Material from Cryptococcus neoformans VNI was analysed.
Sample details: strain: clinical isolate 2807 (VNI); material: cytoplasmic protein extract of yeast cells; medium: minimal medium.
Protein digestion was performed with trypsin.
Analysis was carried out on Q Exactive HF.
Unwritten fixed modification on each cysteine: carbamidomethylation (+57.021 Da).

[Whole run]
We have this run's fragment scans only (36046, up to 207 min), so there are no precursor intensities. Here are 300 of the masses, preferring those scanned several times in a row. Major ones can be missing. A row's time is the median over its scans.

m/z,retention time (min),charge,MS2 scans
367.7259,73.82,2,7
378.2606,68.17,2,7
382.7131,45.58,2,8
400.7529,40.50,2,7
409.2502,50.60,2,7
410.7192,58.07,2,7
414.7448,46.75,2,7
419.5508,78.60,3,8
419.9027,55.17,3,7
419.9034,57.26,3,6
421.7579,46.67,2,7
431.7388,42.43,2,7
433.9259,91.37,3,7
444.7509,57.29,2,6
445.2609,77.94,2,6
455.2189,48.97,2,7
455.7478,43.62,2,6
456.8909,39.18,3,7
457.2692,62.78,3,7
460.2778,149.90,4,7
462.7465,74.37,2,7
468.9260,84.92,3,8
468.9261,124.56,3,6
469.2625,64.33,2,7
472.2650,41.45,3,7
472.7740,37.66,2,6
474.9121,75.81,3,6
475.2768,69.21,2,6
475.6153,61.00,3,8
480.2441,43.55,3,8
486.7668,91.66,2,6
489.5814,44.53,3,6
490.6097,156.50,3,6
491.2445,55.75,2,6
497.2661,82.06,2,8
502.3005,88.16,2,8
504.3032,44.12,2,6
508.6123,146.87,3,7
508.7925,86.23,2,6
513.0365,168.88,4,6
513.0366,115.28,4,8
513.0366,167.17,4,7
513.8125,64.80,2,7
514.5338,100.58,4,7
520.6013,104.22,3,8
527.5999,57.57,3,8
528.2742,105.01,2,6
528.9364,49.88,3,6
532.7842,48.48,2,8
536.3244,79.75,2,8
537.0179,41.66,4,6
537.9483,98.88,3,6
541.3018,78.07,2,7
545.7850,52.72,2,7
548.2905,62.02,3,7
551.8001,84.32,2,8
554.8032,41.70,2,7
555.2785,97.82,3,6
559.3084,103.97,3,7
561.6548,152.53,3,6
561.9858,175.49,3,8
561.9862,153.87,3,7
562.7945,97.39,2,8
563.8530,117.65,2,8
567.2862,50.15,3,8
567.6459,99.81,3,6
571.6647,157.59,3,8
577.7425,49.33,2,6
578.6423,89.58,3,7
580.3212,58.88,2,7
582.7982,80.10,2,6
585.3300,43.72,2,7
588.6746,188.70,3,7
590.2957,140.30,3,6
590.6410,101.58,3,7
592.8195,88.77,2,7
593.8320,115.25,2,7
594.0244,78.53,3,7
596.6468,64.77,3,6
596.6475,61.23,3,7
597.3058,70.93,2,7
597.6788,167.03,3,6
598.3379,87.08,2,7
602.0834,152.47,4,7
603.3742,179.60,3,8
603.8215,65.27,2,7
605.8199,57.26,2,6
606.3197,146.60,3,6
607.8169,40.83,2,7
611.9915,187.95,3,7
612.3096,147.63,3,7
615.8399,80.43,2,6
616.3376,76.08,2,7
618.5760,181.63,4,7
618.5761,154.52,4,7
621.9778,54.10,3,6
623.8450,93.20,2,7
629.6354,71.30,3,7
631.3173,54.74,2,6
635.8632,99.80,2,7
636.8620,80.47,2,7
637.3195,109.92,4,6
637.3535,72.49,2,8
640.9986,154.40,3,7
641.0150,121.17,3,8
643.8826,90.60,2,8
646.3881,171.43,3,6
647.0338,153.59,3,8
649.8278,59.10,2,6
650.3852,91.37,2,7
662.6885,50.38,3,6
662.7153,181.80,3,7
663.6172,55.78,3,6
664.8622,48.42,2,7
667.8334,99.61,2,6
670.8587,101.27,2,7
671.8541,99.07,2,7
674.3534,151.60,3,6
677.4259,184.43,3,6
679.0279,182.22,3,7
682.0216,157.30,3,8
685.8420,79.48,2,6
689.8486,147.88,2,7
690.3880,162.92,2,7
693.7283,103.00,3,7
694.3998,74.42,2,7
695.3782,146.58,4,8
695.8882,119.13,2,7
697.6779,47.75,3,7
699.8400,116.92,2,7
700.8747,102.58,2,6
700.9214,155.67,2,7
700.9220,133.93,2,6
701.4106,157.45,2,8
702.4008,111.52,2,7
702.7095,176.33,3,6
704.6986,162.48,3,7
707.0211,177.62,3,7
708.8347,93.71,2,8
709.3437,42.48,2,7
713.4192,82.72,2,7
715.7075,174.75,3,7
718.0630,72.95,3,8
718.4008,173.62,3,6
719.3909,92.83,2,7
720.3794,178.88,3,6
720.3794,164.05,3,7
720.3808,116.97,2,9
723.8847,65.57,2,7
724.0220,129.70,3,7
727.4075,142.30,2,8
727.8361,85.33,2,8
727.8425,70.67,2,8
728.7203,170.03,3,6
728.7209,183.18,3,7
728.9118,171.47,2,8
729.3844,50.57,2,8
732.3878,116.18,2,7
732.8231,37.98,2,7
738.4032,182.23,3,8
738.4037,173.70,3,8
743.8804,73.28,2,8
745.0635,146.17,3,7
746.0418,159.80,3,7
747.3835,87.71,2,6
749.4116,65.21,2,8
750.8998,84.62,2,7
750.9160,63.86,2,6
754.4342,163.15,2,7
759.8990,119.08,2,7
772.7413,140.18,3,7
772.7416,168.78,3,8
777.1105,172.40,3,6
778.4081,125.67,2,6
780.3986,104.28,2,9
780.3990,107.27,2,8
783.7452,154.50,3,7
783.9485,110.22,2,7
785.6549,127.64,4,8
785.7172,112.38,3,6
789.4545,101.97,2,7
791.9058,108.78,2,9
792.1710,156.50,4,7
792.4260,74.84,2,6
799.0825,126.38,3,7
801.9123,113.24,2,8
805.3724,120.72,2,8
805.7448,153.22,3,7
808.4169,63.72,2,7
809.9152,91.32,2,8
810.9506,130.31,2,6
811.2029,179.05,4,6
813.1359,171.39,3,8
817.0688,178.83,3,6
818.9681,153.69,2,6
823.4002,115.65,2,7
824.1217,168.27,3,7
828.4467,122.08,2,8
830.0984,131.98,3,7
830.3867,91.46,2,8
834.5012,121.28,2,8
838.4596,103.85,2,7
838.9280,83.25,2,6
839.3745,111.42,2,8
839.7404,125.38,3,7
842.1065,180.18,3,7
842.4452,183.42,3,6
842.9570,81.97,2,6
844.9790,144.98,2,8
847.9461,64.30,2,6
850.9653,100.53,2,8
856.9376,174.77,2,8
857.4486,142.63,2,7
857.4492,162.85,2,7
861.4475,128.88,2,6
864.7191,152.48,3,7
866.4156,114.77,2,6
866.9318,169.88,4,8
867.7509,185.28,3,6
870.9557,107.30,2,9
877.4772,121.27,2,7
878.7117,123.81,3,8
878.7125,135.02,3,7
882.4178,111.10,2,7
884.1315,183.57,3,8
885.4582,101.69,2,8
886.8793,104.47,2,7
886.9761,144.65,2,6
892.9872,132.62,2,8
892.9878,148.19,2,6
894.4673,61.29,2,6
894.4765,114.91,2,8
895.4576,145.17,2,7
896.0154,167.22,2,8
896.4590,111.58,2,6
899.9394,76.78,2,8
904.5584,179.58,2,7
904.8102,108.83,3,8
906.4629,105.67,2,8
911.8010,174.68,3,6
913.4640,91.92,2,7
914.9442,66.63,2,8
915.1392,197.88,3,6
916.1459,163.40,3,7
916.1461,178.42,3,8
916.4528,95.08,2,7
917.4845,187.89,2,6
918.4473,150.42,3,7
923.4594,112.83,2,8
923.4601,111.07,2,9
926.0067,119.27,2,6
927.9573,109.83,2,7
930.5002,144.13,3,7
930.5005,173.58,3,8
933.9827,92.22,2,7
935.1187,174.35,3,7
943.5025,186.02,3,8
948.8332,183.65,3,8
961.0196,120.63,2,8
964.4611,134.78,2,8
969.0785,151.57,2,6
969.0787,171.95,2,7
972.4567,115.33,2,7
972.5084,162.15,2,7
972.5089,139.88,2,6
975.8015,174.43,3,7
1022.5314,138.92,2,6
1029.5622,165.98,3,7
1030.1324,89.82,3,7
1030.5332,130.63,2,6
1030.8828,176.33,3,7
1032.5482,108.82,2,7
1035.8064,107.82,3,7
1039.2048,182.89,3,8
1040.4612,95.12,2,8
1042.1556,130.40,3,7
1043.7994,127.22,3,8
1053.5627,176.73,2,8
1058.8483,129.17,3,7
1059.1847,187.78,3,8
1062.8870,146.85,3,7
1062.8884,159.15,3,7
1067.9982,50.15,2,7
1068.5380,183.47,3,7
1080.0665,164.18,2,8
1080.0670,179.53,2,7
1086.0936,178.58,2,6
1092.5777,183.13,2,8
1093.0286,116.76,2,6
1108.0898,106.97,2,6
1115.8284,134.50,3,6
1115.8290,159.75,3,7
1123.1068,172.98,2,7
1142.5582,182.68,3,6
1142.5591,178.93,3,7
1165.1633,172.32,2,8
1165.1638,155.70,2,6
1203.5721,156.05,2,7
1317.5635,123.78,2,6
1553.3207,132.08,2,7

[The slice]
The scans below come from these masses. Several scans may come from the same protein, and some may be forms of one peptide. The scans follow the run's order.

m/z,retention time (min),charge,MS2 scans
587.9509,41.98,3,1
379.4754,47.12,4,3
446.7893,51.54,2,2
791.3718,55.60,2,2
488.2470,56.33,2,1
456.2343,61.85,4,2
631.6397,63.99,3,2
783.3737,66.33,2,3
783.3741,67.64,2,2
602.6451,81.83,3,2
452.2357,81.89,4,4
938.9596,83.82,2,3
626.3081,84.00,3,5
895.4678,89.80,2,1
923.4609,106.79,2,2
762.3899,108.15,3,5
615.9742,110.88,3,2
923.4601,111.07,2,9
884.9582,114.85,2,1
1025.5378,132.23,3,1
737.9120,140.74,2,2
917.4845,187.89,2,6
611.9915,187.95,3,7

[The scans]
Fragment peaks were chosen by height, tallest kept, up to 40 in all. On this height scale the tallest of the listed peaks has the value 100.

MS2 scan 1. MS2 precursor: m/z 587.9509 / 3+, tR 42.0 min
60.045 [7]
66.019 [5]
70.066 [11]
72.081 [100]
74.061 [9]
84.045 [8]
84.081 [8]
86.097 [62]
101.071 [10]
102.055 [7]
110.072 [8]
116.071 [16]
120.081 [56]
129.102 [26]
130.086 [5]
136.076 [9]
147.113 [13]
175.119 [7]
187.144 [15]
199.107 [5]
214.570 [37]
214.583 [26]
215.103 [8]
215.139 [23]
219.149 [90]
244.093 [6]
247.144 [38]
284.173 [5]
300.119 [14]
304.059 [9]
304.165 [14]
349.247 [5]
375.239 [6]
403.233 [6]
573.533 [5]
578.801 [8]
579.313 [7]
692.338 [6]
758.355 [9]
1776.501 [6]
Fragment annotation: y1+ +K = 147.113, y1++ = 74.061, y2+ +H = 284.173, y15++ = 758.355, b2+ +VF = 247.144, b3+ +G = 304.165, b4+ +V = 403.233, y1-H2O+ = 129.102, y1-NH3+ = 130.086, a2+ = 219.149, a4+ = 375.239, internal VD = 215.103, internal DQ = 244.093, immonium S = 60.045, immonium V = 72.081, immonium E-H2O = 84.045, immonium K-NH3 = 84.081, immonium Q = 101.071, immonium E = 102.055, immonium H = 110.072, immonium F = 120.081
Sequence: VFGVDQQASSGVSESHK (confidence 90%)

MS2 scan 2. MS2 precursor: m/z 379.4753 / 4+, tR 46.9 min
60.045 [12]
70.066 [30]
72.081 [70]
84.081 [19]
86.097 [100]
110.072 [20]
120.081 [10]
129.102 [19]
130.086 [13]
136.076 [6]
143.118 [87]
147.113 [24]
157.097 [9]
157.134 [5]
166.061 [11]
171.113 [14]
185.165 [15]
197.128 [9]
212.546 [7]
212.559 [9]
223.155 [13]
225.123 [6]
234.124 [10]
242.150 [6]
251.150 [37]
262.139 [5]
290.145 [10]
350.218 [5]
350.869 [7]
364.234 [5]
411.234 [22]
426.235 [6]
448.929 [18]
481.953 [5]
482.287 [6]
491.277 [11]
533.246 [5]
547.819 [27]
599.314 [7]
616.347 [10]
Fragment annotation: y1+ +K = 147.113, y2+ +D = 262.139, y9++ = 491.277, y10++ +I = 547.819, y11++ +H = 616.347, y11+++ = 411.234, y12+++ +L = 448.929, y13+++ +V = 481.953, b2+ +AV = 171.113, y1-H2O+ = 129.102, y1-NH3+ = 130.086, a2+ = 143.118, internal LH-CO = 223.155, internal LH = 251.150, internal VLH = 350.218, internal LHI = 364.234, immonium P = 70.066, immonium V = 72.081, immonium K-NH3 = 84.081, immonium L/I = 86.097, immonium H = 110.072, y13+++ isotope = 482.287
Sequence: AVLHIALRNPPADK (confidence 99%)

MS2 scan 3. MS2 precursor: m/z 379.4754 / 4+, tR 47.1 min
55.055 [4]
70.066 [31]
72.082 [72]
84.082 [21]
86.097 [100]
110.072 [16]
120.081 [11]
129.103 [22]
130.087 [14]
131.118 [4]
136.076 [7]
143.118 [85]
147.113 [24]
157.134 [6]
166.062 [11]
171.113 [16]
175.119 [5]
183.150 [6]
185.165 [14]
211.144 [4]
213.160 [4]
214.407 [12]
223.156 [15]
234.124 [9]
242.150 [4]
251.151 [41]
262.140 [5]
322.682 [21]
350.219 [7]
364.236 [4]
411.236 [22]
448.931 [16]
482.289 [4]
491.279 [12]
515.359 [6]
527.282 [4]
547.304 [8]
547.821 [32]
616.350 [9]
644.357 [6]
Same precursor as scan 2 and at about the same time. The peaks in common include that scan's b2+, y1+, y2+, y9++, y10++, y11++, y11+++ and y12+++.
Fragment annotation: y1+ +K = 147.113, y2+ +D = 262.140, y5+ +PPA = 527.282, y9++ = 491.279, y10++ +I = 547.821, y11++ +H = 616.350, y11+++ = 411.236, y12+++ +L = 448.931, b2+ +AV = 171.113, y1-H2O+ = 129.103, y1-NH3+ = 130.087, a2+ = 143.118, internal VL-CO = 185.165, internal VL = 213.160, internal LH-CO = 223.156, internal LH = 251.151, internal VLH = 350.219, internal LHI = 364.236, immonium P = 70.066, immonium V = 72.082, immonium K-NH3 = 84.082, immonium L/I = 86.097, immonium H = 110.072
Sequence: AVLHIALRNPPADK (confidence 99%)

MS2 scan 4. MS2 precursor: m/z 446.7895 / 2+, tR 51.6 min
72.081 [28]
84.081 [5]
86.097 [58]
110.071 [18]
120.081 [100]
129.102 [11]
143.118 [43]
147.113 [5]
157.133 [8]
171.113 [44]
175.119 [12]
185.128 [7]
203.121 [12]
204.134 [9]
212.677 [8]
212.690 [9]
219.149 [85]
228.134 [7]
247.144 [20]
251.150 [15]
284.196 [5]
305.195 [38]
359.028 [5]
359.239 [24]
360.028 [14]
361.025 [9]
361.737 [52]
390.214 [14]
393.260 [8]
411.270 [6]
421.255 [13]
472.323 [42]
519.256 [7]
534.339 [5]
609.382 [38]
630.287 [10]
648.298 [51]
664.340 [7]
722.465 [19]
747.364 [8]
Fragment annotation: y1+ +R = 175.119, y3+ +AL = 359.239, y4+ +I = 472.323, y5+ +H = 609.382, y5++ = 305.195, y6+ +L = 722.465, y6++ = 361.737, y7++ +V = 411.270, b2+ +AV = 171.113, b3+ +L = 284.196, b4+ +H = 421.255, b5+ +I = 534.339, a2+ = 143.118, a4+ = 393.260, internal IA-CO = 157.133, internal IA = 185.128, internal LH = 251.150, immonium V = 72.081, immonium L/I = 86.097, immonium H = 110.071
Sequence: AVLHIALR (confidence 99%)
Probable second peptide in the scan: FVEEWGK/2 at m/z 447.72, with y1+ = 147.113, y2+ = 204.134, b2+ = 247.144, y3+ = 390.214, y4+ = 519.256, y5+ = 648.298, y6+ = 747.364

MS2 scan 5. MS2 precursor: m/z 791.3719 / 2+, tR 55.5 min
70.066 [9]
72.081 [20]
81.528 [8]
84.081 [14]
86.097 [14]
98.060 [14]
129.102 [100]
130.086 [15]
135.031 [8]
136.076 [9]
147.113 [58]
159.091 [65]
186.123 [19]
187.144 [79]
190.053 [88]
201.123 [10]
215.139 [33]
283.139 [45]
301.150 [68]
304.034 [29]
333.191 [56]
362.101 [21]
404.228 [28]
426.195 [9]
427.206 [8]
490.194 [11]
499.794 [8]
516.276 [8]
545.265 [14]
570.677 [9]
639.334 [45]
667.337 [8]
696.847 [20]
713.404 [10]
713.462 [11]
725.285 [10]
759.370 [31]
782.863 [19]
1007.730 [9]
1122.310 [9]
Fragment annotation: y1+ +K = 147.113, y2+ +W = 333.191, y3+ +A = 404.228, y11++ = 639.334, y12++ +D = 696.847, b1+ +(+42.01)-M(+15.99) = 190.053, b3+ +DG = 362.101, b4+ +K = 490.194, y1-H2O+ = 129.102, y1-NH3+ = 130.086, b4-CH4SO+ = 426.195, prec-CH4SO++ = 759.370, prec-NH3++ = 782.863, internal GK = 186.123, internal DGK = 301.150, immonium P = 70.066, immonium K-NH3 = 84.081, immonium Y = 136.076, immonium W = 159.091
Sequence: (+42.01)-M(+15.99)DGKPATQYQAWK (confidence 99%)

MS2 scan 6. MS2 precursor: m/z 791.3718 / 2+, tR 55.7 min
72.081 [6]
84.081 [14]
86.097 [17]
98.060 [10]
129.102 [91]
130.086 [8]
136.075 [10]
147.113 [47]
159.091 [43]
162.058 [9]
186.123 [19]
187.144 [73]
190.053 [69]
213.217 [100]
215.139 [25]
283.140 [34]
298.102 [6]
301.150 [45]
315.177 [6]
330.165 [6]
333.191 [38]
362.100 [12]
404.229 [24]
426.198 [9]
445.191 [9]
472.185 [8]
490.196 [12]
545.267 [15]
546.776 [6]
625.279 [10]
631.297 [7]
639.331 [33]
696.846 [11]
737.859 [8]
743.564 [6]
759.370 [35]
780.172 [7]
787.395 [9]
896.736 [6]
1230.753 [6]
The same precursor as scan 5 and at about the same time. Recurring here: that scan's b1+, b3+, b4+, y1+, y2+, y3+, y11++ and y12++.
Fragment annotation: y1+ +K = 147.113, y2+ +W = 333.191, y3+ +A = 404.229, y9++ = 546.776, y11++ +GK = 639.331, y12++ +D = 696.846, b1+ +(+42.01)-M(+15.99) = 190.053, b3+ +DG = 362.100, b4+ +K = 490.196, b11++ = 625.279, y1-H2O+ = 129.102, y1-NH3+ = 130.086, b3-CH4SO+ = 298.102, b4-CH4SO+ = 426.198, b4-H2O+ = 472.185, a1+ = 162.058, prec-CH4SO++ = 759.370, internal DGK = 301.150, immonium K-NH3 = 84.081, immonium Y = 136.075, immonium W = 159.091
Sequence: (+42.01)-M(+15.99)DGKPATQYQAWK (confidence 99%)

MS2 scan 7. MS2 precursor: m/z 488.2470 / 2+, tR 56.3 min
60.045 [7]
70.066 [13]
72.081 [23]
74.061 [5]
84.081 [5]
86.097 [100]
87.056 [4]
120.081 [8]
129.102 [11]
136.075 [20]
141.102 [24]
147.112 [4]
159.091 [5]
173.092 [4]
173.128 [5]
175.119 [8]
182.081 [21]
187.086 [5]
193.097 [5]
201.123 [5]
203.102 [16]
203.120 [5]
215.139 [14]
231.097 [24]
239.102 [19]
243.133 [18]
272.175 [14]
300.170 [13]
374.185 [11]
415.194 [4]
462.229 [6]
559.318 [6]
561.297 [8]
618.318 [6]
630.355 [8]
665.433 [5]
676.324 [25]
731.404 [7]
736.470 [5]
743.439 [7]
Fragment annotation: y1+ +R = 175.119, y4+ +ETG = 462.229, y5+ +V = 561.297, y6+ +D = 676.324, b2+ +IW = 300.170, b3+ +D = 415.194, a2+ = 272.175, internal ET-CO = 203.102, internal ET = 231.097, immonium V = 72.081, immonium T = 74.061, immonium L/I = 86.097, immonium W = 159.091
Sequence: IWDVETGR (confidence 98%)

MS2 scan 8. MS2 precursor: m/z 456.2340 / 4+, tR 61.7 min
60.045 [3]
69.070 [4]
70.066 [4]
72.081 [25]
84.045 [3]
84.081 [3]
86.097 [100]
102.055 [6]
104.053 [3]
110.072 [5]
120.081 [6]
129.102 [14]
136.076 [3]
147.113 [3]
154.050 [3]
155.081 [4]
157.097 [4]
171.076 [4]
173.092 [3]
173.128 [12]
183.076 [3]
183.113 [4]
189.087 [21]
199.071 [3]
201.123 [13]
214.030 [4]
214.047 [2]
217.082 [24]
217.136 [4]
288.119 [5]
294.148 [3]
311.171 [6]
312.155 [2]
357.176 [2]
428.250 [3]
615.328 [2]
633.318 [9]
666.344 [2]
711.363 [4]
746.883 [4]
Fragment annotation: y1+ +K = 147.113, y2+ +M(+15.99) = 294.148, y5+ +LAH = 615.328, y11++ = 633.318, y13++ +GV = 711.363, y14++ +A = 746.883, b2+ +IS = 201.123, y1-H2O+ = 129.102, b2-H2O+ = 183.113, b3-H2O+ = 312.155, a2+ = 173.128, internal GV = 157.097, internal SE-CO = 189.087, internal SE-H2O = 199.071, internal SE = 217.082, internal SEA = 288.119, internal EAGV = 357.176, immonium S = 60.045, immonium V = 72.081, immonium E-H2O = 84.045, immonium K-NH3 = 84.081, immonium L/I = 86.097, immonium E = 102.055, immonium M = 104.053, immonium H = 110.072
Sequence: ISEAGVDEVHAVLAHM(+15.99)K (confidence 90%)

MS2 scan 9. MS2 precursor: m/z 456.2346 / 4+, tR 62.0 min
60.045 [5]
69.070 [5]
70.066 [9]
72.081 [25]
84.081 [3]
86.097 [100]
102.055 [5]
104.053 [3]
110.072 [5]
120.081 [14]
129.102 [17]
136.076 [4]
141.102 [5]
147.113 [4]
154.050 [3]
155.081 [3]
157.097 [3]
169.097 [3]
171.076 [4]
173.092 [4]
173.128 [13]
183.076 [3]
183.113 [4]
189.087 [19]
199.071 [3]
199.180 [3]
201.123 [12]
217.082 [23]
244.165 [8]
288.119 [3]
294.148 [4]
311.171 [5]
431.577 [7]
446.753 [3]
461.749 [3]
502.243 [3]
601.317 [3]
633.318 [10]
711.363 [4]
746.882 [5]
The same precursor as scan 8 and at about the same time. Recurring here: that scan's b2+, y1+, y2+, y11++, y13++ and y14++.
Fragment annotation: y1+ +K = 147.113, y2+ +M(+15.99) = 294.148, y4+ +AH = 502.243, y8++ = 461.749, y11++ +DEV = 633.318, y13++ +GV = 711.363, y14++ +A = 746.882, b2+ +IS = 201.123, y1-H2O+ = 129.102, y11-CH4SO++ = 601.317, b2-H2O+ = 183.113, a2+ = 173.128, internal GV = 157.097, internal SE-CO = 189.087, internal SE-H2O = 199.071, internal SE = 217.082, internal SEA = 288.119, immonium S = 60.045, immonium V = 72.081, immonium K-NH3 = 84.081, immonium L/I = 86.097, immonium E = 102.055, immonium M = 104.053, immonium H = 110.072
Sequence: ISEAGVDEVHAVLAHM(+15.99)K (confidence 99%)

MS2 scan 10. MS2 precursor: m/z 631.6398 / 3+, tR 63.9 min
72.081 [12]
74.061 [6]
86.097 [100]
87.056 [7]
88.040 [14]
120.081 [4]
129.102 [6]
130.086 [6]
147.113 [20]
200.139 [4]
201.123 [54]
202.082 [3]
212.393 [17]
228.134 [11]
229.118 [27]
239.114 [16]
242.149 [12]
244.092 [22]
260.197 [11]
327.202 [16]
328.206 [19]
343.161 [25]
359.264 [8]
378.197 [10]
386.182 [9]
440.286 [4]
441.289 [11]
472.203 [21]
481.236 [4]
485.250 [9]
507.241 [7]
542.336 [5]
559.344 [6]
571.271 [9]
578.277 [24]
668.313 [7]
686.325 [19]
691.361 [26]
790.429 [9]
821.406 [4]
Fragment annotation: y1+ +K = 147.113, y1++ = 74.061, y2+ +L = 260.197, y3+ +V = 359.264, y5+ +AE = 559.344, y7+ +DM(+15.99) = 821.406, b2+ +TH = 239.114, b3+ +F = 386.182, b4+ +V = 485.250, b6+ +SN = 686.325, y1-H2O+ = 129.102, y1-NH3+ = 130.086, y9-H2O++ = 481.236, b6-H2O+ = 668.313, internal NID = 343.161, immonium V = 72.081, immonium L/I = 86.097, immonium N = 87.056, immonium D = 88.040, immonium F = 120.081
Sequence: THFVSNIDGTDM(+15.99)AEVLK (confidence 99%)

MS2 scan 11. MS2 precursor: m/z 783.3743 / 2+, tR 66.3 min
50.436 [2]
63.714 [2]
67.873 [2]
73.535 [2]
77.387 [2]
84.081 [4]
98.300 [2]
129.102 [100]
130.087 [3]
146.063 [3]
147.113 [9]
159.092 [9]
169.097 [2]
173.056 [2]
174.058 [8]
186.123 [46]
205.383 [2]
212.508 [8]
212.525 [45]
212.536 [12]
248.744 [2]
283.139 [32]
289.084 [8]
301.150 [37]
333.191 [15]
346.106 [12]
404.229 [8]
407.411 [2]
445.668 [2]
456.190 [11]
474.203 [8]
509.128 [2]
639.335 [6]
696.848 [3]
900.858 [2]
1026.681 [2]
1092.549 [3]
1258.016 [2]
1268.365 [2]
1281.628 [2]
Relative to scan 6, the neutral mass is about 16.00 Da lighter. Shared peaks include scan 6's y1+, y2+, y3+, y11++ and y12++. Shifted by that mass: scan 6's b1+ to 174.058, b3+ to 346.106, b4+ to 474.203.
Fragment annotation: y1+ +K = 147.113, y2+ +W = 333.191, y3+ +A = 404.229, y9+ = 1092.549, y11++ +GK = 639.335, y12++ +D = 696.848, b1+ +(+42.01)-M = 174.058, b2+ +D = 289.084, b3+ +G = 346.106, b4+ +K = 474.203, y1-H2O+ = 129.102, y1-NH3+ = 130.087, b4-H2O+ = 456.190, a1+ = 146.063, internal DGK = 301.150, immonium K-NH3 = 84.081, immonium W = 159.092
Sequence: (+42.01)-MDGKPATQYQAWK (confidence 99%)

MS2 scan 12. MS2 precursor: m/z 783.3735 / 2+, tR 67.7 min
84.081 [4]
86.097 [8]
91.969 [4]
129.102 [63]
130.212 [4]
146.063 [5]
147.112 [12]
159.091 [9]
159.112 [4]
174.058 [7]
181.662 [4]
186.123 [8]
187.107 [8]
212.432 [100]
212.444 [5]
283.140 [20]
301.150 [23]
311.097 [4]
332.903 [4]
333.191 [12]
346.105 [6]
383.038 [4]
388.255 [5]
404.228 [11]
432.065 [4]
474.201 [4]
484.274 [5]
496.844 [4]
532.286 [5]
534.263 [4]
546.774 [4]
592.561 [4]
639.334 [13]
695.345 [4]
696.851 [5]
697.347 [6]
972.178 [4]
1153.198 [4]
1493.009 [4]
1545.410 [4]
The same precursor as scan 11. Shared peaks include scan 11's b1+, b3+, b4+, y1+, y2+, y3+, y11++ and y12++.
Fragment annotation: y1+ +K = 147.112, y2+ +W = 333.191, y3+ +A = 404.228, y4+ +Q = 532.286, y5+ +Y = 695.345, y9++ = 546.774, y11++ +GK = 639.334, y12++ +D = 696.851, b1+ +(+42.01)-M = 174.058, b3+ +DG = 346.105, b4+ +K = 474.201, y1-H2O+ = 129.102, a1+ = 146.063, internal DGK = 301.150, immonium K-NH3 = 84.081, immonium W = 159.091, y12++ isotope = 697.347
Sequence: (+42.01)-MDGKPATQYQAWK (confidence 99%)

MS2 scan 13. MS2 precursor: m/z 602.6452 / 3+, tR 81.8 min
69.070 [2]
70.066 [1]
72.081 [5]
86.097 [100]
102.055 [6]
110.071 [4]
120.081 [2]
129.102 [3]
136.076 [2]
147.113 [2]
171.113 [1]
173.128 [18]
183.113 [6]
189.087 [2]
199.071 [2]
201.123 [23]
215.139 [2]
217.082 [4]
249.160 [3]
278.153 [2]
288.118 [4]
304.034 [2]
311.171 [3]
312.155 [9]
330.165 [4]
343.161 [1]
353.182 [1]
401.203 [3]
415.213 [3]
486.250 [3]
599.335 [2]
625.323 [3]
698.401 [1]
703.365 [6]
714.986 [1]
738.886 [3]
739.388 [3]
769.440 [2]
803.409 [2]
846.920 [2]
Against scan 8, this peptide measures about 15.99 Da lighter. Recurring here: scan 8's b2+ and y1+. Shifted by that mass, divided by the ion's charge: scan 8's y2+ to 278.153, y5+ to 599.335, y11++ to 625.323, y13++ to 703.365, y14++ to 738.886.
Fragment annotation: y1+ +K = 147.113, y2+ +M = 278.153, y3+ +H = 415.213, y4+ +A = 486.250, y5+ +L = 599.335, y6+ +V = 698.401, y7+ +A = 769.440, y11++ = 625.323, y13++ +GV = 703.365, y14++ +A = 738.886, y15++ +E = 803.409, y16++ +S = 846.920, b2+ +IS = 201.123, b3+ +E = 330.165, b4+ +A = 401.203, y1-H2O+ = 129.102, b2-H2O+ = 183.113, b3-H2O+ = 312.155, a2+ = 173.128, internal AV = 171.113, internal SE-CO = 189.087, internal SE-H2O = 199.071, internal SE = 217.082, internal SEA = 288.118, internal AGVD = 343.161, immonium V = 72.081, immonium L/I = 86.097, immonium E = 102.055, immonium H = 110.071, y14++ isotope = 739.388
Sequence: ISEAGVDEVHAVLAHMK (confidence 99%)

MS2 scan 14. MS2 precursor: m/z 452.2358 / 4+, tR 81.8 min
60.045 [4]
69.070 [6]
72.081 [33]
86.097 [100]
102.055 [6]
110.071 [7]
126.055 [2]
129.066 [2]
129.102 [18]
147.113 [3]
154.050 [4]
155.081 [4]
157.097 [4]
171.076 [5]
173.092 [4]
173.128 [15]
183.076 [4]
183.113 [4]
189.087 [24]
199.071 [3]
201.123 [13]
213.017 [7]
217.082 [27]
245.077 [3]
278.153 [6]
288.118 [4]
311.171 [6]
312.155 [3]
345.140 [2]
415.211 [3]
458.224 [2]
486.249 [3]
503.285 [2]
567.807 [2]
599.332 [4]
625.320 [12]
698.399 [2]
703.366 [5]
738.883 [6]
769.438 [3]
The same neutral mass as scan 13, at another charge and at about the same time. The peaks in common include scan 13's y3+, y4+, y5+, y6+, y7+, y11++, y13++ and y14++.
Fragment annotation: y1+ +K = 147.113, y2+ +M = 278.153, y3+ +H = 415.211, y4+ +A = 486.249, y5+ +L = 599.332, y6+ +V = 698.399, y7+ +A = 769.438, y9++ +VH = 503.285, y10++ +E = 567.807, y11++ +D = 625.320, y13++ +GV = 703.366, y14++ +A = 738.883, b2+ +IS = 201.123, b5+ +EAG = 458.224, y1-H2O+ = 129.102, b2-H2O+ = 183.113, b3-H2O+ = 312.155, a2+ = 173.128, internal AG = 129.066, internal GV = 157.097, internal SE-CO = 189.087, internal SE-H2O = 199.071, internal SE = 217.082, internal DE = 245.077, internal SEA = 288.118, internal SEAG = 345.140, immonium S = 60.045, immonium V = 72.081, immonium L/I = 86.097, immonium E = 102.055, immonium H = 110.071
Sequence: ISEAGVDEVHAVLAHMK (confidence 99%)

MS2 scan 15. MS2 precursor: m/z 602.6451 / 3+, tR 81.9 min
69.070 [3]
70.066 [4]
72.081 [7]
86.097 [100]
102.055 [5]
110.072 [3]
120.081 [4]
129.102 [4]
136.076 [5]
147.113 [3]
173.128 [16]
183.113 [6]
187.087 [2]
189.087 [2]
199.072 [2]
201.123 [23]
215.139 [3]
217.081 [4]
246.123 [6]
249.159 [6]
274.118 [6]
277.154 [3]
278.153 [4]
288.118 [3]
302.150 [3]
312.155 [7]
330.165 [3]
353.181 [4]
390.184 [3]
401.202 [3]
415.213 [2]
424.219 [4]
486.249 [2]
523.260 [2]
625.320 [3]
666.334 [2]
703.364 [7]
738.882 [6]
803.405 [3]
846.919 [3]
The same precursor as scan 13 and at about the same time. The peaks in common include scan 13's y2+, y3+, y4+, y11++, y13++, y14++, y15++ and y16++.
Fragment annotation: y1+ +K = 147.113, y2+ +M = 278.153, y3+ +H = 415.213, y4+ +A = 486.249, y11++ = 625.320, y13++ +GV = 703.364, y14++ +A = 738.882, y15++ +E = 803.405, y16++ +S = 846.919, b2+ +IS = 201.123, b3+ +E = 330.165, b4+ +A = 401.202, y1-H2O+ = 129.102, b2-H2O+ = 183.113, b3-H2O+ = 312.155, a2+ = 173.128, internal SE-CO = 189.087, internal SE-H2O = 199.072, internal SE = 217.081, internal SEA = 288.118, immonium V = 72.081, immonium L/I = 86.097, immonium E = 102.055, immonium H = 110.072
Sequence: ISEAGVDEVHAVLAHMK (confidence 99%)

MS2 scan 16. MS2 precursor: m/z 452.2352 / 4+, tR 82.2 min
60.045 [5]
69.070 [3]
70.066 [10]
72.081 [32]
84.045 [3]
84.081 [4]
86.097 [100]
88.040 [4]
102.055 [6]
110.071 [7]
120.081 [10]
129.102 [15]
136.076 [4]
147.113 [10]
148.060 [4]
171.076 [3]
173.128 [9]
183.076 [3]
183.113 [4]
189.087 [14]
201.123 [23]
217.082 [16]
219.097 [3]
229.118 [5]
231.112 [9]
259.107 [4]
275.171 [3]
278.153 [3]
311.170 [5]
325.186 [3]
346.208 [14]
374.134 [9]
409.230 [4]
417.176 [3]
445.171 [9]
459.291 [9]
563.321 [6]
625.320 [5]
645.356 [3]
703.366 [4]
Same neutral mass as scan 15, at another charge and at about the same time. The peaks in common include scan 15's b2+, y1+, y2+, y11++ and y13++.
Fragment annotation: y1+ +K = 147.113, y2+ +M = 278.153, y11++ = 625.320, y13++ +GV = 703.366, b2+ +IS = 201.123, y1-H2O+ = 129.102, b2-H2O+ = 183.113, a2+ = 173.128, internal SE-CO = 189.087, internal SE = 217.082, internal EV = 229.118, immonium S = 60.045, immonium V = 72.081, immonium E-H2O = 84.045, immonium K-NH3 = 84.081, immonium L/I = 86.097, immonium D = 88.040, immonium E = 102.055, immonium H = 110.071
Sequence: ISEAGVDEVHAVLAHMK (confidence 90%)

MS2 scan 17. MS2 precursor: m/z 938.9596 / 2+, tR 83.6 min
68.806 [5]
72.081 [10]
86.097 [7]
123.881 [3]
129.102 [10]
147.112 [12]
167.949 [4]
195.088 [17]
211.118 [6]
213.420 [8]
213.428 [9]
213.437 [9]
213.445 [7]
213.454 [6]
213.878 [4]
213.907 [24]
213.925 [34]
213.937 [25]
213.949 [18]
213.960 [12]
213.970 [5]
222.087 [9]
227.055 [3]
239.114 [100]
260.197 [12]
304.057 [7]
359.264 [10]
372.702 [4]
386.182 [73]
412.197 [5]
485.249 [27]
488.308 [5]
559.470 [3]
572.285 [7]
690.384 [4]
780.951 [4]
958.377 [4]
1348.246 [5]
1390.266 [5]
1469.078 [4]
Compared with scan 10, the neutral mass is about 15.99 Da lighter. Recurring here: scan 10's b2+, b3+, b4+, y1+, y2+ and y3+.
Fragment annotation: y1+ +K = 147.112, y2+ +L = 260.197, y3+ +V = 359.264, y4+ +E = 488.308, y6+ +MA = 690.384, b2+ +TH = 239.114, b3+ +F = 386.182, b4+ +V = 485.249, b5+ +S = 572.285, y1-H2O+ = 129.102, a2+ = 211.118, immonium V = 72.081, immonium L/I = 86.097
Sequence: THFVSNIDGTDMAEVLK (confidence 99%)

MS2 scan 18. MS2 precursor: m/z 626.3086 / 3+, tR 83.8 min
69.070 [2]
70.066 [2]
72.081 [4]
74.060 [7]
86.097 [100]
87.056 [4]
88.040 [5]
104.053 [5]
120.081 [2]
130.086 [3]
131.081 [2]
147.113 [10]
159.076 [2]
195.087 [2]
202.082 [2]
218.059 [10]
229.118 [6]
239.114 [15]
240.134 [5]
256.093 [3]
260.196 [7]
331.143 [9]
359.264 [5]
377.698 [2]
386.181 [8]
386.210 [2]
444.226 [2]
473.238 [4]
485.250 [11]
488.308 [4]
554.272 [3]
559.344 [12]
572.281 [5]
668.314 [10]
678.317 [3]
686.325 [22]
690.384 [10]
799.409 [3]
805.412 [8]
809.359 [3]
Same neutral mass as scan 17, in a different charge state and at about the same time. Recurring here: that scan's b3+, b4+, b5+, y1+, y2+, y3+, y4+ and y6+.
Fragment annotation: y1+ +K = 147.113, y1++ = 74.060, y2+ +L = 260.196, y3+ +V = 359.264, y4+ +E = 488.308, y5+ +A = 559.344, y6+ +M = 690.384, y7+ +D = 805.412, b2+ +TH = 239.114, b3+ +F = 386.181, b4+ +V = 485.250, b5+ +S = 572.281, b6+ +N = 686.325, b7+ +I = 799.409, b15++ = 809.359, y1-NH3+ = 130.086, y9-H2O++ = 473.238, b5-H2O+ = 554.272, b6-H2O+ = 668.314, internal GT-CO = 131.081, internal GT = 159.076, internal SN = 202.082, internal ID = 229.118, immonium V = 72.081, immonium L/I = 86.097, immonium N = 87.056, immonium D = 88.040, immonium M = 104.053, immonium F = 120.081
Sequence: THFVSNIDGTDMAEVLK (confidence 99%)

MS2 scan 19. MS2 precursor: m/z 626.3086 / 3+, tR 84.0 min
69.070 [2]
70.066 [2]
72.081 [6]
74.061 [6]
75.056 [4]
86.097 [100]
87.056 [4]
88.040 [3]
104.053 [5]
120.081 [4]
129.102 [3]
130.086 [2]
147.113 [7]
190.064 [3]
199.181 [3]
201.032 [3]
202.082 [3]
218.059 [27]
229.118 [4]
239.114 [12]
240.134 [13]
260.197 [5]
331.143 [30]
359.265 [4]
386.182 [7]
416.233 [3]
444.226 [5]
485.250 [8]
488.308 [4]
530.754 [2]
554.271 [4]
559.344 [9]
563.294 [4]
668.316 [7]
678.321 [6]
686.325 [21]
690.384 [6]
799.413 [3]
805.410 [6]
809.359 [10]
The same precursor as scan 18 and at about the same time. Recurring here: scan 18's y1+, y1++, y2+, y3+, y4+, y5+, y6+ and y7+.
Fragment annotation: y1+ +K = 147.113, y1++ = 74.061, y2+ +L = 260.197, y3+ +V = 359.265, y4+ +E = 488.308, y5+ +A = 559.344, y6+ +M = 690.384, y7+ +D = 805.410, b2+ +TH = 239.114, b3+ +F = 386.182, b4+ +V = 485.250, b6+ +SN = 686.325, b7+ +I = 799.413, b15++ = 809.359, y1-H2O+ = 129.102, y1-NH3+ = 130.086, y10-H2O++ = 530.754, b5-H2O+ = 554.271, b6-H2O+ = 668.316, internal SN = 202.082, internal ID = 229.118, immonium V = 72.081, immonium L/I = 86.097, immonium N = 87.056, immonium D = 88.040, immonium M = 104.053, immonium F = 120.081
Sequence: THFVSNIDGTDMAEVLK (confidence 99%)

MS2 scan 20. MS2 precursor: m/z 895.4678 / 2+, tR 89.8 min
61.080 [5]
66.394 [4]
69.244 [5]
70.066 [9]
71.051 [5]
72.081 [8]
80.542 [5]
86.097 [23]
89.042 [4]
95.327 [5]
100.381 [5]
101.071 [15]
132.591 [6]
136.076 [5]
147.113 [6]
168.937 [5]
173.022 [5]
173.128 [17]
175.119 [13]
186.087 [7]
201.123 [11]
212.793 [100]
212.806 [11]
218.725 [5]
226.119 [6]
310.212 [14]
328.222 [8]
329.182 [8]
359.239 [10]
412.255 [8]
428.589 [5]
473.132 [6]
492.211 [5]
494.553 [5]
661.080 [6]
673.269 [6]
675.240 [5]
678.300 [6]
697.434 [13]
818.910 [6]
Fragment annotation: no ion series assigned
Sequence: no confident match

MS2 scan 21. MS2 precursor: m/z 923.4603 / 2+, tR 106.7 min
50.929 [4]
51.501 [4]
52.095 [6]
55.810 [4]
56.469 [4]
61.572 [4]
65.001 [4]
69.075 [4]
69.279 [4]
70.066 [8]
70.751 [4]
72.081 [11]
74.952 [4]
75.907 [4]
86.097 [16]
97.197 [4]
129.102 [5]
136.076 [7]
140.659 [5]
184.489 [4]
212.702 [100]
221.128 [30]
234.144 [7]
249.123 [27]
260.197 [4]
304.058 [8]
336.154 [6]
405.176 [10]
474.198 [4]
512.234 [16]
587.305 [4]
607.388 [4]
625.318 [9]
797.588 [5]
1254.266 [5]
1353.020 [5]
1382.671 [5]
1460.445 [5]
Fragment annotation: y2+ +SK = 234.144, y4+ +DY = 512.234, y5+ +L = 625.318, b2+ +TF = 249.123, b3+ +S = 336.154, y1-H2O+ = 129.102, b4-H2O+ = 405.176, a2+ = 221.128, immonium P = 70.066, immonium V = 72.081, immonium L/I = 86.097, immonium Y = 136.076
Sequence: TFSSSSPDVSLLLDYSK (confidence 90%)

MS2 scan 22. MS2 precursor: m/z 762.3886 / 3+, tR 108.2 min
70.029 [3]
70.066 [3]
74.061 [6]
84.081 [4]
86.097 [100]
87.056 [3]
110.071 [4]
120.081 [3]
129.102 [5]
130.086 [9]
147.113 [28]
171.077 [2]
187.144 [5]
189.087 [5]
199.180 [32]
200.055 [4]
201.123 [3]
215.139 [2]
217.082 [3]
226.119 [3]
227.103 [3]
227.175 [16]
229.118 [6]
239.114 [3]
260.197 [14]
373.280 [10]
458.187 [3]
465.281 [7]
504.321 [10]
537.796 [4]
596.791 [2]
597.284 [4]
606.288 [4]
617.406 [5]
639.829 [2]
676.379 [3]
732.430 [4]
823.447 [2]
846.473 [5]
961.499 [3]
Fragment annotation: no ion series assigned
Sequence: none found

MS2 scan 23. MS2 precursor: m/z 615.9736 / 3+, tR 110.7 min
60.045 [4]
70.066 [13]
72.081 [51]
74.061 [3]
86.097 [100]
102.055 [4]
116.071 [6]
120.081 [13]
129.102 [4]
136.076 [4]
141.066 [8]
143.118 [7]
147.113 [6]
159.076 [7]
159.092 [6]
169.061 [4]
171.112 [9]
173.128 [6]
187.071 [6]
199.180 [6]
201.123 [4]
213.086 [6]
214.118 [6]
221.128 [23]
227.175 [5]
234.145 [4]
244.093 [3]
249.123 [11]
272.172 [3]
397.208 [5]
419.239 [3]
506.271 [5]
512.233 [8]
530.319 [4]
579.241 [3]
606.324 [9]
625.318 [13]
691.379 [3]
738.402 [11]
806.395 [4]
The same neutral mass as scan 21, in a different charge state, but 4 min later. Recurring here: scan 21's b2+, y2+, y4+ and y5+.
Fragment annotation: y1+ +K = 147.113, y1++ = 74.061, y2+ +S = 234.145, y3+ +Y = 397.208, y4+ +D = 512.233, y5+ +L = 625.318, y6+ +L = 738.402, b2+ +TF = 249.123, y1-H2O+ = 129.102, b6-H2O+ = 579.241, a2+ = 221.128, internal SL-CO = 173.128, internal LL-CO = 199.180, internal SL = 201.123, internal PD = 213.086, internal LL = 227.175, immonium S = 60.045, immonium P = 70.066, immonium V = 72.081, immonium L/I = 86.097, immonium F = 120.081, immonium Y = 136.076
Sequence: TFSSSSPDVSLLLDYSK (confidence 90%)

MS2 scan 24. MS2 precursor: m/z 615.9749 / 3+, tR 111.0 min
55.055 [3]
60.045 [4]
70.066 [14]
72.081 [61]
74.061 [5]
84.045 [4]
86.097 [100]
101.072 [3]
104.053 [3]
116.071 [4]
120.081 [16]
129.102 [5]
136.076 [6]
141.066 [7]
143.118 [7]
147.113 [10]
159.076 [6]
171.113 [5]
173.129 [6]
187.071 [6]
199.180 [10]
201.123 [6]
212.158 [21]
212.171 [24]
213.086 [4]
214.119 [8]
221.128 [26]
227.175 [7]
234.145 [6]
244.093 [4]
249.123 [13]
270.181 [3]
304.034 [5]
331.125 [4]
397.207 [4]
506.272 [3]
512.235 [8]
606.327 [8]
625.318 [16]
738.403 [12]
Same neutral mass as scan 21, in a different charge state, but 4 min later. The peaks in common include scan 21's b2+, y2+, y4+ and y5+.
Fragment annotation: y1+ +K = 147.113, y1++ = 74.061, y2+ +S = 234.145, y3+ +Y = 397.207, y4+ +D = 512.235, y5+ +L = 625.318, y6+ +L = 738.403, b2+ +TF = 249.123, y1-H2O+ = 129.102, a2+ = 221.128, internal SL-CO = 173.129, internal LL-CO = 199.180, internal SL = 201.123, internal PD = 213.086, internal LL = 227.175, immonium S = 60.045, immonium P = 70.066, immonium V = 72.081, immonium L/I = 86.097, immonium F = 120.081, immonium Y = 136.076
Sequence: TFSSSSPDVSLLLDYSK (confidence 90%)

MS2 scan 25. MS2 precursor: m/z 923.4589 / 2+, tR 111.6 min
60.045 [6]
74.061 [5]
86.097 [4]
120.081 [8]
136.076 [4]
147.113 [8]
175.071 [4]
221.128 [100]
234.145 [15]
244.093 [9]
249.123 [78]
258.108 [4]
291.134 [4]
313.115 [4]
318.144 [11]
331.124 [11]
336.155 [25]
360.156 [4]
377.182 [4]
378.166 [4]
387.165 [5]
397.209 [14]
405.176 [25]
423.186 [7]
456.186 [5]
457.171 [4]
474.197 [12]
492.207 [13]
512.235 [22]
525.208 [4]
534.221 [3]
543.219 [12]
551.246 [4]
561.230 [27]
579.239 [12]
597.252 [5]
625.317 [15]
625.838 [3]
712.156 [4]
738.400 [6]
The same neutral mass as scan 24, in a different charge state. The peaks in common include scan 24's b2+, y1+, y2+, y3+, y4+, y5+ and y6+.
Fragment annotation: y1+ +K = 147.113, y2+ +S = 234.145, y3+ +Y = 397.209, y4+ +D = 512.235, y5+ +L = 625.317, y6+ +L = 738.400, b2+ +TF = 249.123, b3+ +S = 336.155, b4+ +S = 423.186, b6+ +SS = 597.252, b3-H2O+ = 318.144, b4-H2O+ = 405.176, b5-H2O+ = 492.207, b6-H2O+ = 579.239, a1+ = 74.061, a2+ = 221.128, internal SS = 175.071, immonium S = 60.045, immonium L/I = 86.097, immonium F = 120.081, immonium Y = 136.076
Sequence: TFSSSSPDVSLLLDYSK (confidence 99%)

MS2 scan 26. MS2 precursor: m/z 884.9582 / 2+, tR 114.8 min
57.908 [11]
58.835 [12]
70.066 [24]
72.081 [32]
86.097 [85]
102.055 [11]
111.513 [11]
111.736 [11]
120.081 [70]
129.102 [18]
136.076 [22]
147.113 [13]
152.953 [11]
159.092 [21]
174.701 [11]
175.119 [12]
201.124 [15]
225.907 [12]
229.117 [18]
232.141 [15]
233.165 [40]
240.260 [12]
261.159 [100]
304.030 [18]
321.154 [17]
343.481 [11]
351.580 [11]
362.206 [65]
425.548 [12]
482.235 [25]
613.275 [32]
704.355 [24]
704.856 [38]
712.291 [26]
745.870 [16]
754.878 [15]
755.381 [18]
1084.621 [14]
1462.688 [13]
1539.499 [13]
Fragment annotation: y1+ +R = 175.119, y2+ +G = 232.141, y4+ +SY = 482.235, y5+ +M = 613.275, y13++ = 704.355, y14++ +T = 754.878, b2+ +LF = 261.159, b3+ +T = 362.206, y14-H2O++ = 745.870, a2+ = 233.165, immonium P = 70.066, immonium L/I = 86.097, immonium F = 120.081, immonium Y = 136.076, y13++ isotope = 704.856, y14++ isotope = 755.381
Sequence: LFTPSGQLQAIMSYGR (confidence 90%)

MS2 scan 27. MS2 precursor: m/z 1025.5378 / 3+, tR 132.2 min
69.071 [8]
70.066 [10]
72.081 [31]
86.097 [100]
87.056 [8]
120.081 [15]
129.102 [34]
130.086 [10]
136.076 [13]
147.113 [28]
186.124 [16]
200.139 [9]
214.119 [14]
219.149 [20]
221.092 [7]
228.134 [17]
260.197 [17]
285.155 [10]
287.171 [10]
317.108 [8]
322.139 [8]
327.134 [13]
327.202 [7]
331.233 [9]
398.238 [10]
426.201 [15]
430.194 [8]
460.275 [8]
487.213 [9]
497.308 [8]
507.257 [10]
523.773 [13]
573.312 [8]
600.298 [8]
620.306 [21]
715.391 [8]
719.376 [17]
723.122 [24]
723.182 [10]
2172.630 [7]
Fragment annotation: y1+ +K = 147.113, y2+ +L = 260.197, y3+ +A = 331.233, y4+ +E = 460.275, y5+ +C = 620.306, y6+ +V = 719.376, b2+ +GY = 221.092, b3+ +T = 322.139, b5+ +GK = 507.257, b11++ = 573.312, b14++ +NIG = 715.391, y1-H2O+ = 129.102, y1-NH3+ = 130.086, internal GK = 186.124, internal NI-CO = 200.139, internal VN = 214.119, internal NI = 228.134, internal NIG = 285.155, internal TGK = 287.171, internal GGSD = 317.108, internal IVN = 327.202, internal NIGI = 398.238, immonium P = 70.066, immonium V = 72.081, immonium L/I = 86.097, immonium N = 87.056, immonium Y = 136.076
Sequence: GYTGKPIDTIVNIGIGGSDLGPVMVCEALK (confidence 90%)

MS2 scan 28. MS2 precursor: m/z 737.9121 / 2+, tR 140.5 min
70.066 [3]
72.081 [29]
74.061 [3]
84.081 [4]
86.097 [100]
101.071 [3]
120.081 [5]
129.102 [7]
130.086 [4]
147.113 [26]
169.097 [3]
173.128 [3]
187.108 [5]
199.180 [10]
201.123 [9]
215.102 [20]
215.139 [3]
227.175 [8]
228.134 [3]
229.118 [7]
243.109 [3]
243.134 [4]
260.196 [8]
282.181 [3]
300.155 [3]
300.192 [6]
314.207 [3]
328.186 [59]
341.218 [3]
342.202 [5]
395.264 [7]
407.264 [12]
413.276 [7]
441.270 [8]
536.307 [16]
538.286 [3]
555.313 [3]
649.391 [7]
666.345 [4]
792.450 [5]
Fragment annotation: y1+ +K = 147.113, y2+ +L = 260.196, y3+ +F = 407.264, y4+ +E = 536.307, y5+ +I = 649.391, y6+ +E(+14.02) = 792.450, b2+ +VD = 215.102, b3+ +L = 328.186, b4+ +L = 441.270, b5+ +N = 555.313, y1-H2O+ = 129.102, y1-NH3+ = 130.086, b5-NH3+ = 538.286, b6-NH3+ = 666.345, a2+ = 187.108, a3+ = 300.192, a4+ = 413.276, internal LL-CO = 199.180, internal DL-CO = 201.123, internal IE-CO = 215.139, internal LL = 227.175, internal LN = 228.134, internal DL = 229.118, internal NQ = 243.109, internal IE = 243.134, internal LLN = 341.218, internal DLL = 342.202, immonium V = 72.081, immonium K-NH3 = 84.081, immonium L/I = 86.097, immonium Q = 101.071, immonium F = 120.081
Sequence: VDLLNQE(+14.02)IEFLK (confidence 90%)

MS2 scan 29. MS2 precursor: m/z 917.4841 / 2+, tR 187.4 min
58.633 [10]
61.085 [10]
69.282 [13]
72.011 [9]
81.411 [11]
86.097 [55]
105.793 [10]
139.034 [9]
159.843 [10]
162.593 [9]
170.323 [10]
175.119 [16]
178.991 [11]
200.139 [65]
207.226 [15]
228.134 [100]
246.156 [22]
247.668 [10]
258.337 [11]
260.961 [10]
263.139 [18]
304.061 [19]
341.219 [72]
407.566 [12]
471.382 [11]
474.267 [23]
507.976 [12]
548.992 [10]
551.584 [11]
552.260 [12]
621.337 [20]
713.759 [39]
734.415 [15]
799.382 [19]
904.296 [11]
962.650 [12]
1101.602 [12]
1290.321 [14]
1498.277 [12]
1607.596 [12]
Fragment annotation: y1+ +R = 175.119, y2+ +A = 246.156, y4+ +DL = 474.267, y5+ +F = 621.337, y6+ +L = 734.415, b2+ +NL = 228.134, b3+ +I = 341.219, b7+ = 799.382, a2+ = 200.139, immonium L/I = 86.097
Sequence: NLIDDEVLSTLFDLAR (confidence 99%)

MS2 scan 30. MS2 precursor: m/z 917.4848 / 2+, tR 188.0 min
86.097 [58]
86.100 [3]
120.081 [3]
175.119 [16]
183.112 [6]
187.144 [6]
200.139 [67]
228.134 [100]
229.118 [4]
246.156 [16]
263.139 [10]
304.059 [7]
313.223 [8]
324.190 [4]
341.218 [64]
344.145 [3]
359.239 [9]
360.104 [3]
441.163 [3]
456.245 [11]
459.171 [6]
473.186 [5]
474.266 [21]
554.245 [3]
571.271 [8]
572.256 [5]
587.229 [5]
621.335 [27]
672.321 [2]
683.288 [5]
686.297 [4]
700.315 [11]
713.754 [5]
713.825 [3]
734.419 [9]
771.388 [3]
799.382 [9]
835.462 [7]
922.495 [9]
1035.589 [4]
The same precursor as scan 29. The peaks in common include that scan's b2+, b3+, b7+, y1+, y2+, y4+, y5+ and y6+.
Fragment annotation: y1+ +R = 175.119, y2+ +A = 246.156, y3+ +L = 359.239, y4+ +D = 474.266, y5+ +F = 621.335, y6+ +L = 734.419, y7+ +T = 835.462, y8+ +S = 922.495, y9+ +L = 1035.589, b2+ +NL = 228.134, b3+ +I = 341.218, b4+ +D = 456.245, b5+ +D = 571.271, b6+ +E = 700.315, b7+ +V = 799.382, b3-NH3+ = 324.190, b5-NH3+ = 554.245, b6-NH3+ = 683.288, a2+ = 200.139, a3+ = 313.223, a6+ = 672.321, a7+ = 771.388, internal ID = 229.118, internal IDD = 344.145, internal DDE = 360.104, internal DDEV = 459.171, internal IDDE = 473.186, immonium L/I = 86.097, immonium F = 120.081
Sequence: NLIDDEVLSTLFDLAR (confidence 99%)

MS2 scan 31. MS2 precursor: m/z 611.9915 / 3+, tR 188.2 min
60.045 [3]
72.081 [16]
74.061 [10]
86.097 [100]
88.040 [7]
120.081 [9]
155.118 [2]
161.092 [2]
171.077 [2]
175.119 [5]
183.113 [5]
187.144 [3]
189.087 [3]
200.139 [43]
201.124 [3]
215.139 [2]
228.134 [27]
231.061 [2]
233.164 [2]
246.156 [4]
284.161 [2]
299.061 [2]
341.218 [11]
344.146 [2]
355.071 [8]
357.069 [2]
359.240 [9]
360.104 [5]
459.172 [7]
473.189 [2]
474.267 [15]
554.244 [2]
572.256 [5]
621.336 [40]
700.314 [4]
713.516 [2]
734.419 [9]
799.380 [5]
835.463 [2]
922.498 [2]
The same neutral mass as scan 29, in a different charge state. Recurring here: scan 29's b2+, b3+, b7+, y1+, y2+, y4+, y5+ and y6+.
Fragment annotation: y1+ +R = 175.119, y2+ +A = 246.156, y3+ +L = 359.240, y4+ +D = 474.267, y5+ +F = 621.336, y6+ +L = 734.419, y7+ +T = 835.463, y8+ +S = 922.498, b2+ +NL = 228.134, b3+ +I = 341.218, b6+ +DDE = 700.314, b7+ +V = 799.380, b5-NH3+ = 554.244, a2+ = 200.139, internal ST-CO = 161.092, internal ST-H2O = 171.077, internal LS-H2O = 183.113, internal TL-CO = 187.144, internal ST = 189.087, internal LS = 201.124, internal TL = 215.139, internal DD = 231.061, internal IDD = 344.146, internal DDE = 360.104, internal DDEV = 459.172, internal IDDE = 473.189, immonium S = 60.045, immonium V = 72.081, immonium T = 74.061, immonium L/I = 86.097, immonium D = 88.040, immonium F = 120.081
Sequence: NLIDDEVLSTLFDLAR (confidence 99%)

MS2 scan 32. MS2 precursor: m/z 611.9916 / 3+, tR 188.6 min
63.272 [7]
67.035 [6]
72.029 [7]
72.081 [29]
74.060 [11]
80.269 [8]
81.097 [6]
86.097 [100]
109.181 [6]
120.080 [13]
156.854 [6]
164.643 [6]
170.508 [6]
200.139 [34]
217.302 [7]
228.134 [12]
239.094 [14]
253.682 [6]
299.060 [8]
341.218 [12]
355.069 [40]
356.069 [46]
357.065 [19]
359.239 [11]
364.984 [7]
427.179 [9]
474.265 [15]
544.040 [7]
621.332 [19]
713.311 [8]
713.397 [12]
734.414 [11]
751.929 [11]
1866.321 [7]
The same precursor as scan 31 and at about the same time. The peaks in common include scan 31's b2+, b3+, y3+, y4+, y5+ and y6+.
Fragment annotation: y3+ +LAR = 359.239, y4+ +D = 474.265, y5+ +F = 621.332, y6+ +L = 734.414, b2+ +NL = 228.134, b3+ +I = 341.218, a2+ = 200.139, immonium V = 72.081, immonium T = 74.060, immonium L/I = 86.097, immonium F = 120.080
Sequence: NLIDDEVLSTLFDLAR (confidence 90%)

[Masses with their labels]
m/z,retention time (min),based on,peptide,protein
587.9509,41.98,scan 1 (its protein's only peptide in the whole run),VFGVDQQASSGVSESHK,UDP-glucose 4-epimerase (J9VUM1) (rests on one peptide)
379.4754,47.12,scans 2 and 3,AVLHIALRNPPADK,Glucose-6-phosphate isomerase (J9VJ43)
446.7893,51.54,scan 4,AVLHIALR,Glucose-6-phosphate isomerase (J9VJ43)
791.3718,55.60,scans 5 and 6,(+42.01)-M(+15.99)DGKPATQYQAWK,Glucose-6-phosphate isomerase (J9VJ43)
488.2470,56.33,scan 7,IWDVETGR,Uncharacterized protein (J9VK87)
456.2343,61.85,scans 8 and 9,ISEAGVDEVHAVLAHM(+15.99)K,Glucose-6-phosphate isomerase (J9VJ43)
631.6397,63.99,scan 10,THFVSNIDGTDM(+15.99)AEVLK,Glucose-6-phosphate isomerase (J9VJ43)
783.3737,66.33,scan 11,(+42.01)-MDGKPATQYQAWK,Glucose-6-phosphate isomerase (J9VJ43)
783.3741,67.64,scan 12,(+42.01)-MDGKPATQYQAWK,Glucose-6-phosphate isomerase (J9VJ43)
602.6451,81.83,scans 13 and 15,ISEAGVDEVHAVLAHMK,Glucose-6-phosphate isomerase (J9VJ43)
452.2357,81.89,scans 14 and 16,ISEAGVDEVHAVLAHMK,Glucose-6-phosphate isomerase (J9VJ43)
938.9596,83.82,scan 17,THFVSNIDGTDMAEVLK,Glucose-6-phosphate isomerase (J9VJ43)
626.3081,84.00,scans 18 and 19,THFVSNIDGTDMAEVLK,Glucose-6-phosphate isomerase (J9VJ43)
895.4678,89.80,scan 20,no label,-
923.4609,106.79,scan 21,TFSSSSPDVSLLLDYSK,Glucose-6-phosphate isomerase (J9VJ43)
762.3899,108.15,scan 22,no label,-
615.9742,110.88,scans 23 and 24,TFSSSSPDVSLLLDYSK,Glucose-6-phosphate isomerase (J9VJ43)
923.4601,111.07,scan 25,TFSSSSPDVSLLLDYSK,Glucose-6-phosphate isomerase (J9VJ43)
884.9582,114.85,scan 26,LFTPSGQLQAIMSYGR,Uncharacterized protein (J9VK87)
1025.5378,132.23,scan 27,GYTGKPIDTIVNIGIGGSDLGPVMVCEALK,Glucose-6-phosphate isomerase (J9VJ43)
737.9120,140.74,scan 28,VDLLNQE(+14.02)IEFLK,"KRT2 of Homo sapiens (or a close relative), a contaminant"
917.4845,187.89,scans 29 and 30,NLIDDEVLSTLFDLAR,Glucose-6-phosphate isomerase (J9VJ43)
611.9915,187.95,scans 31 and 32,NLIDDEVLSTLFDLAR,Glucose-6-phosphate isomerase (J9VJ43)

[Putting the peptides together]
- Scans 2, 3, 4, 5, 6, 8, 9, 10, 11, 12, 13, 14, 15, 16, 17, 18, 19, 21, 23, 24, 25, 27, 29, 30, 31 and 32: 8 peptides of Glucose-6-phosphate isomerase (CNAG_03916, J9VJ43). These scans cover residues 1-13, 45-77, 101-114, 119-135, 148-177 and 186-202 of its 556 residues.
- Scans 7 and 26: 2 peptides of Uncharacterized protein (CNAG_06824, J9VK87). These scans cover residues 156-171 and 502-509 of its 570 residues.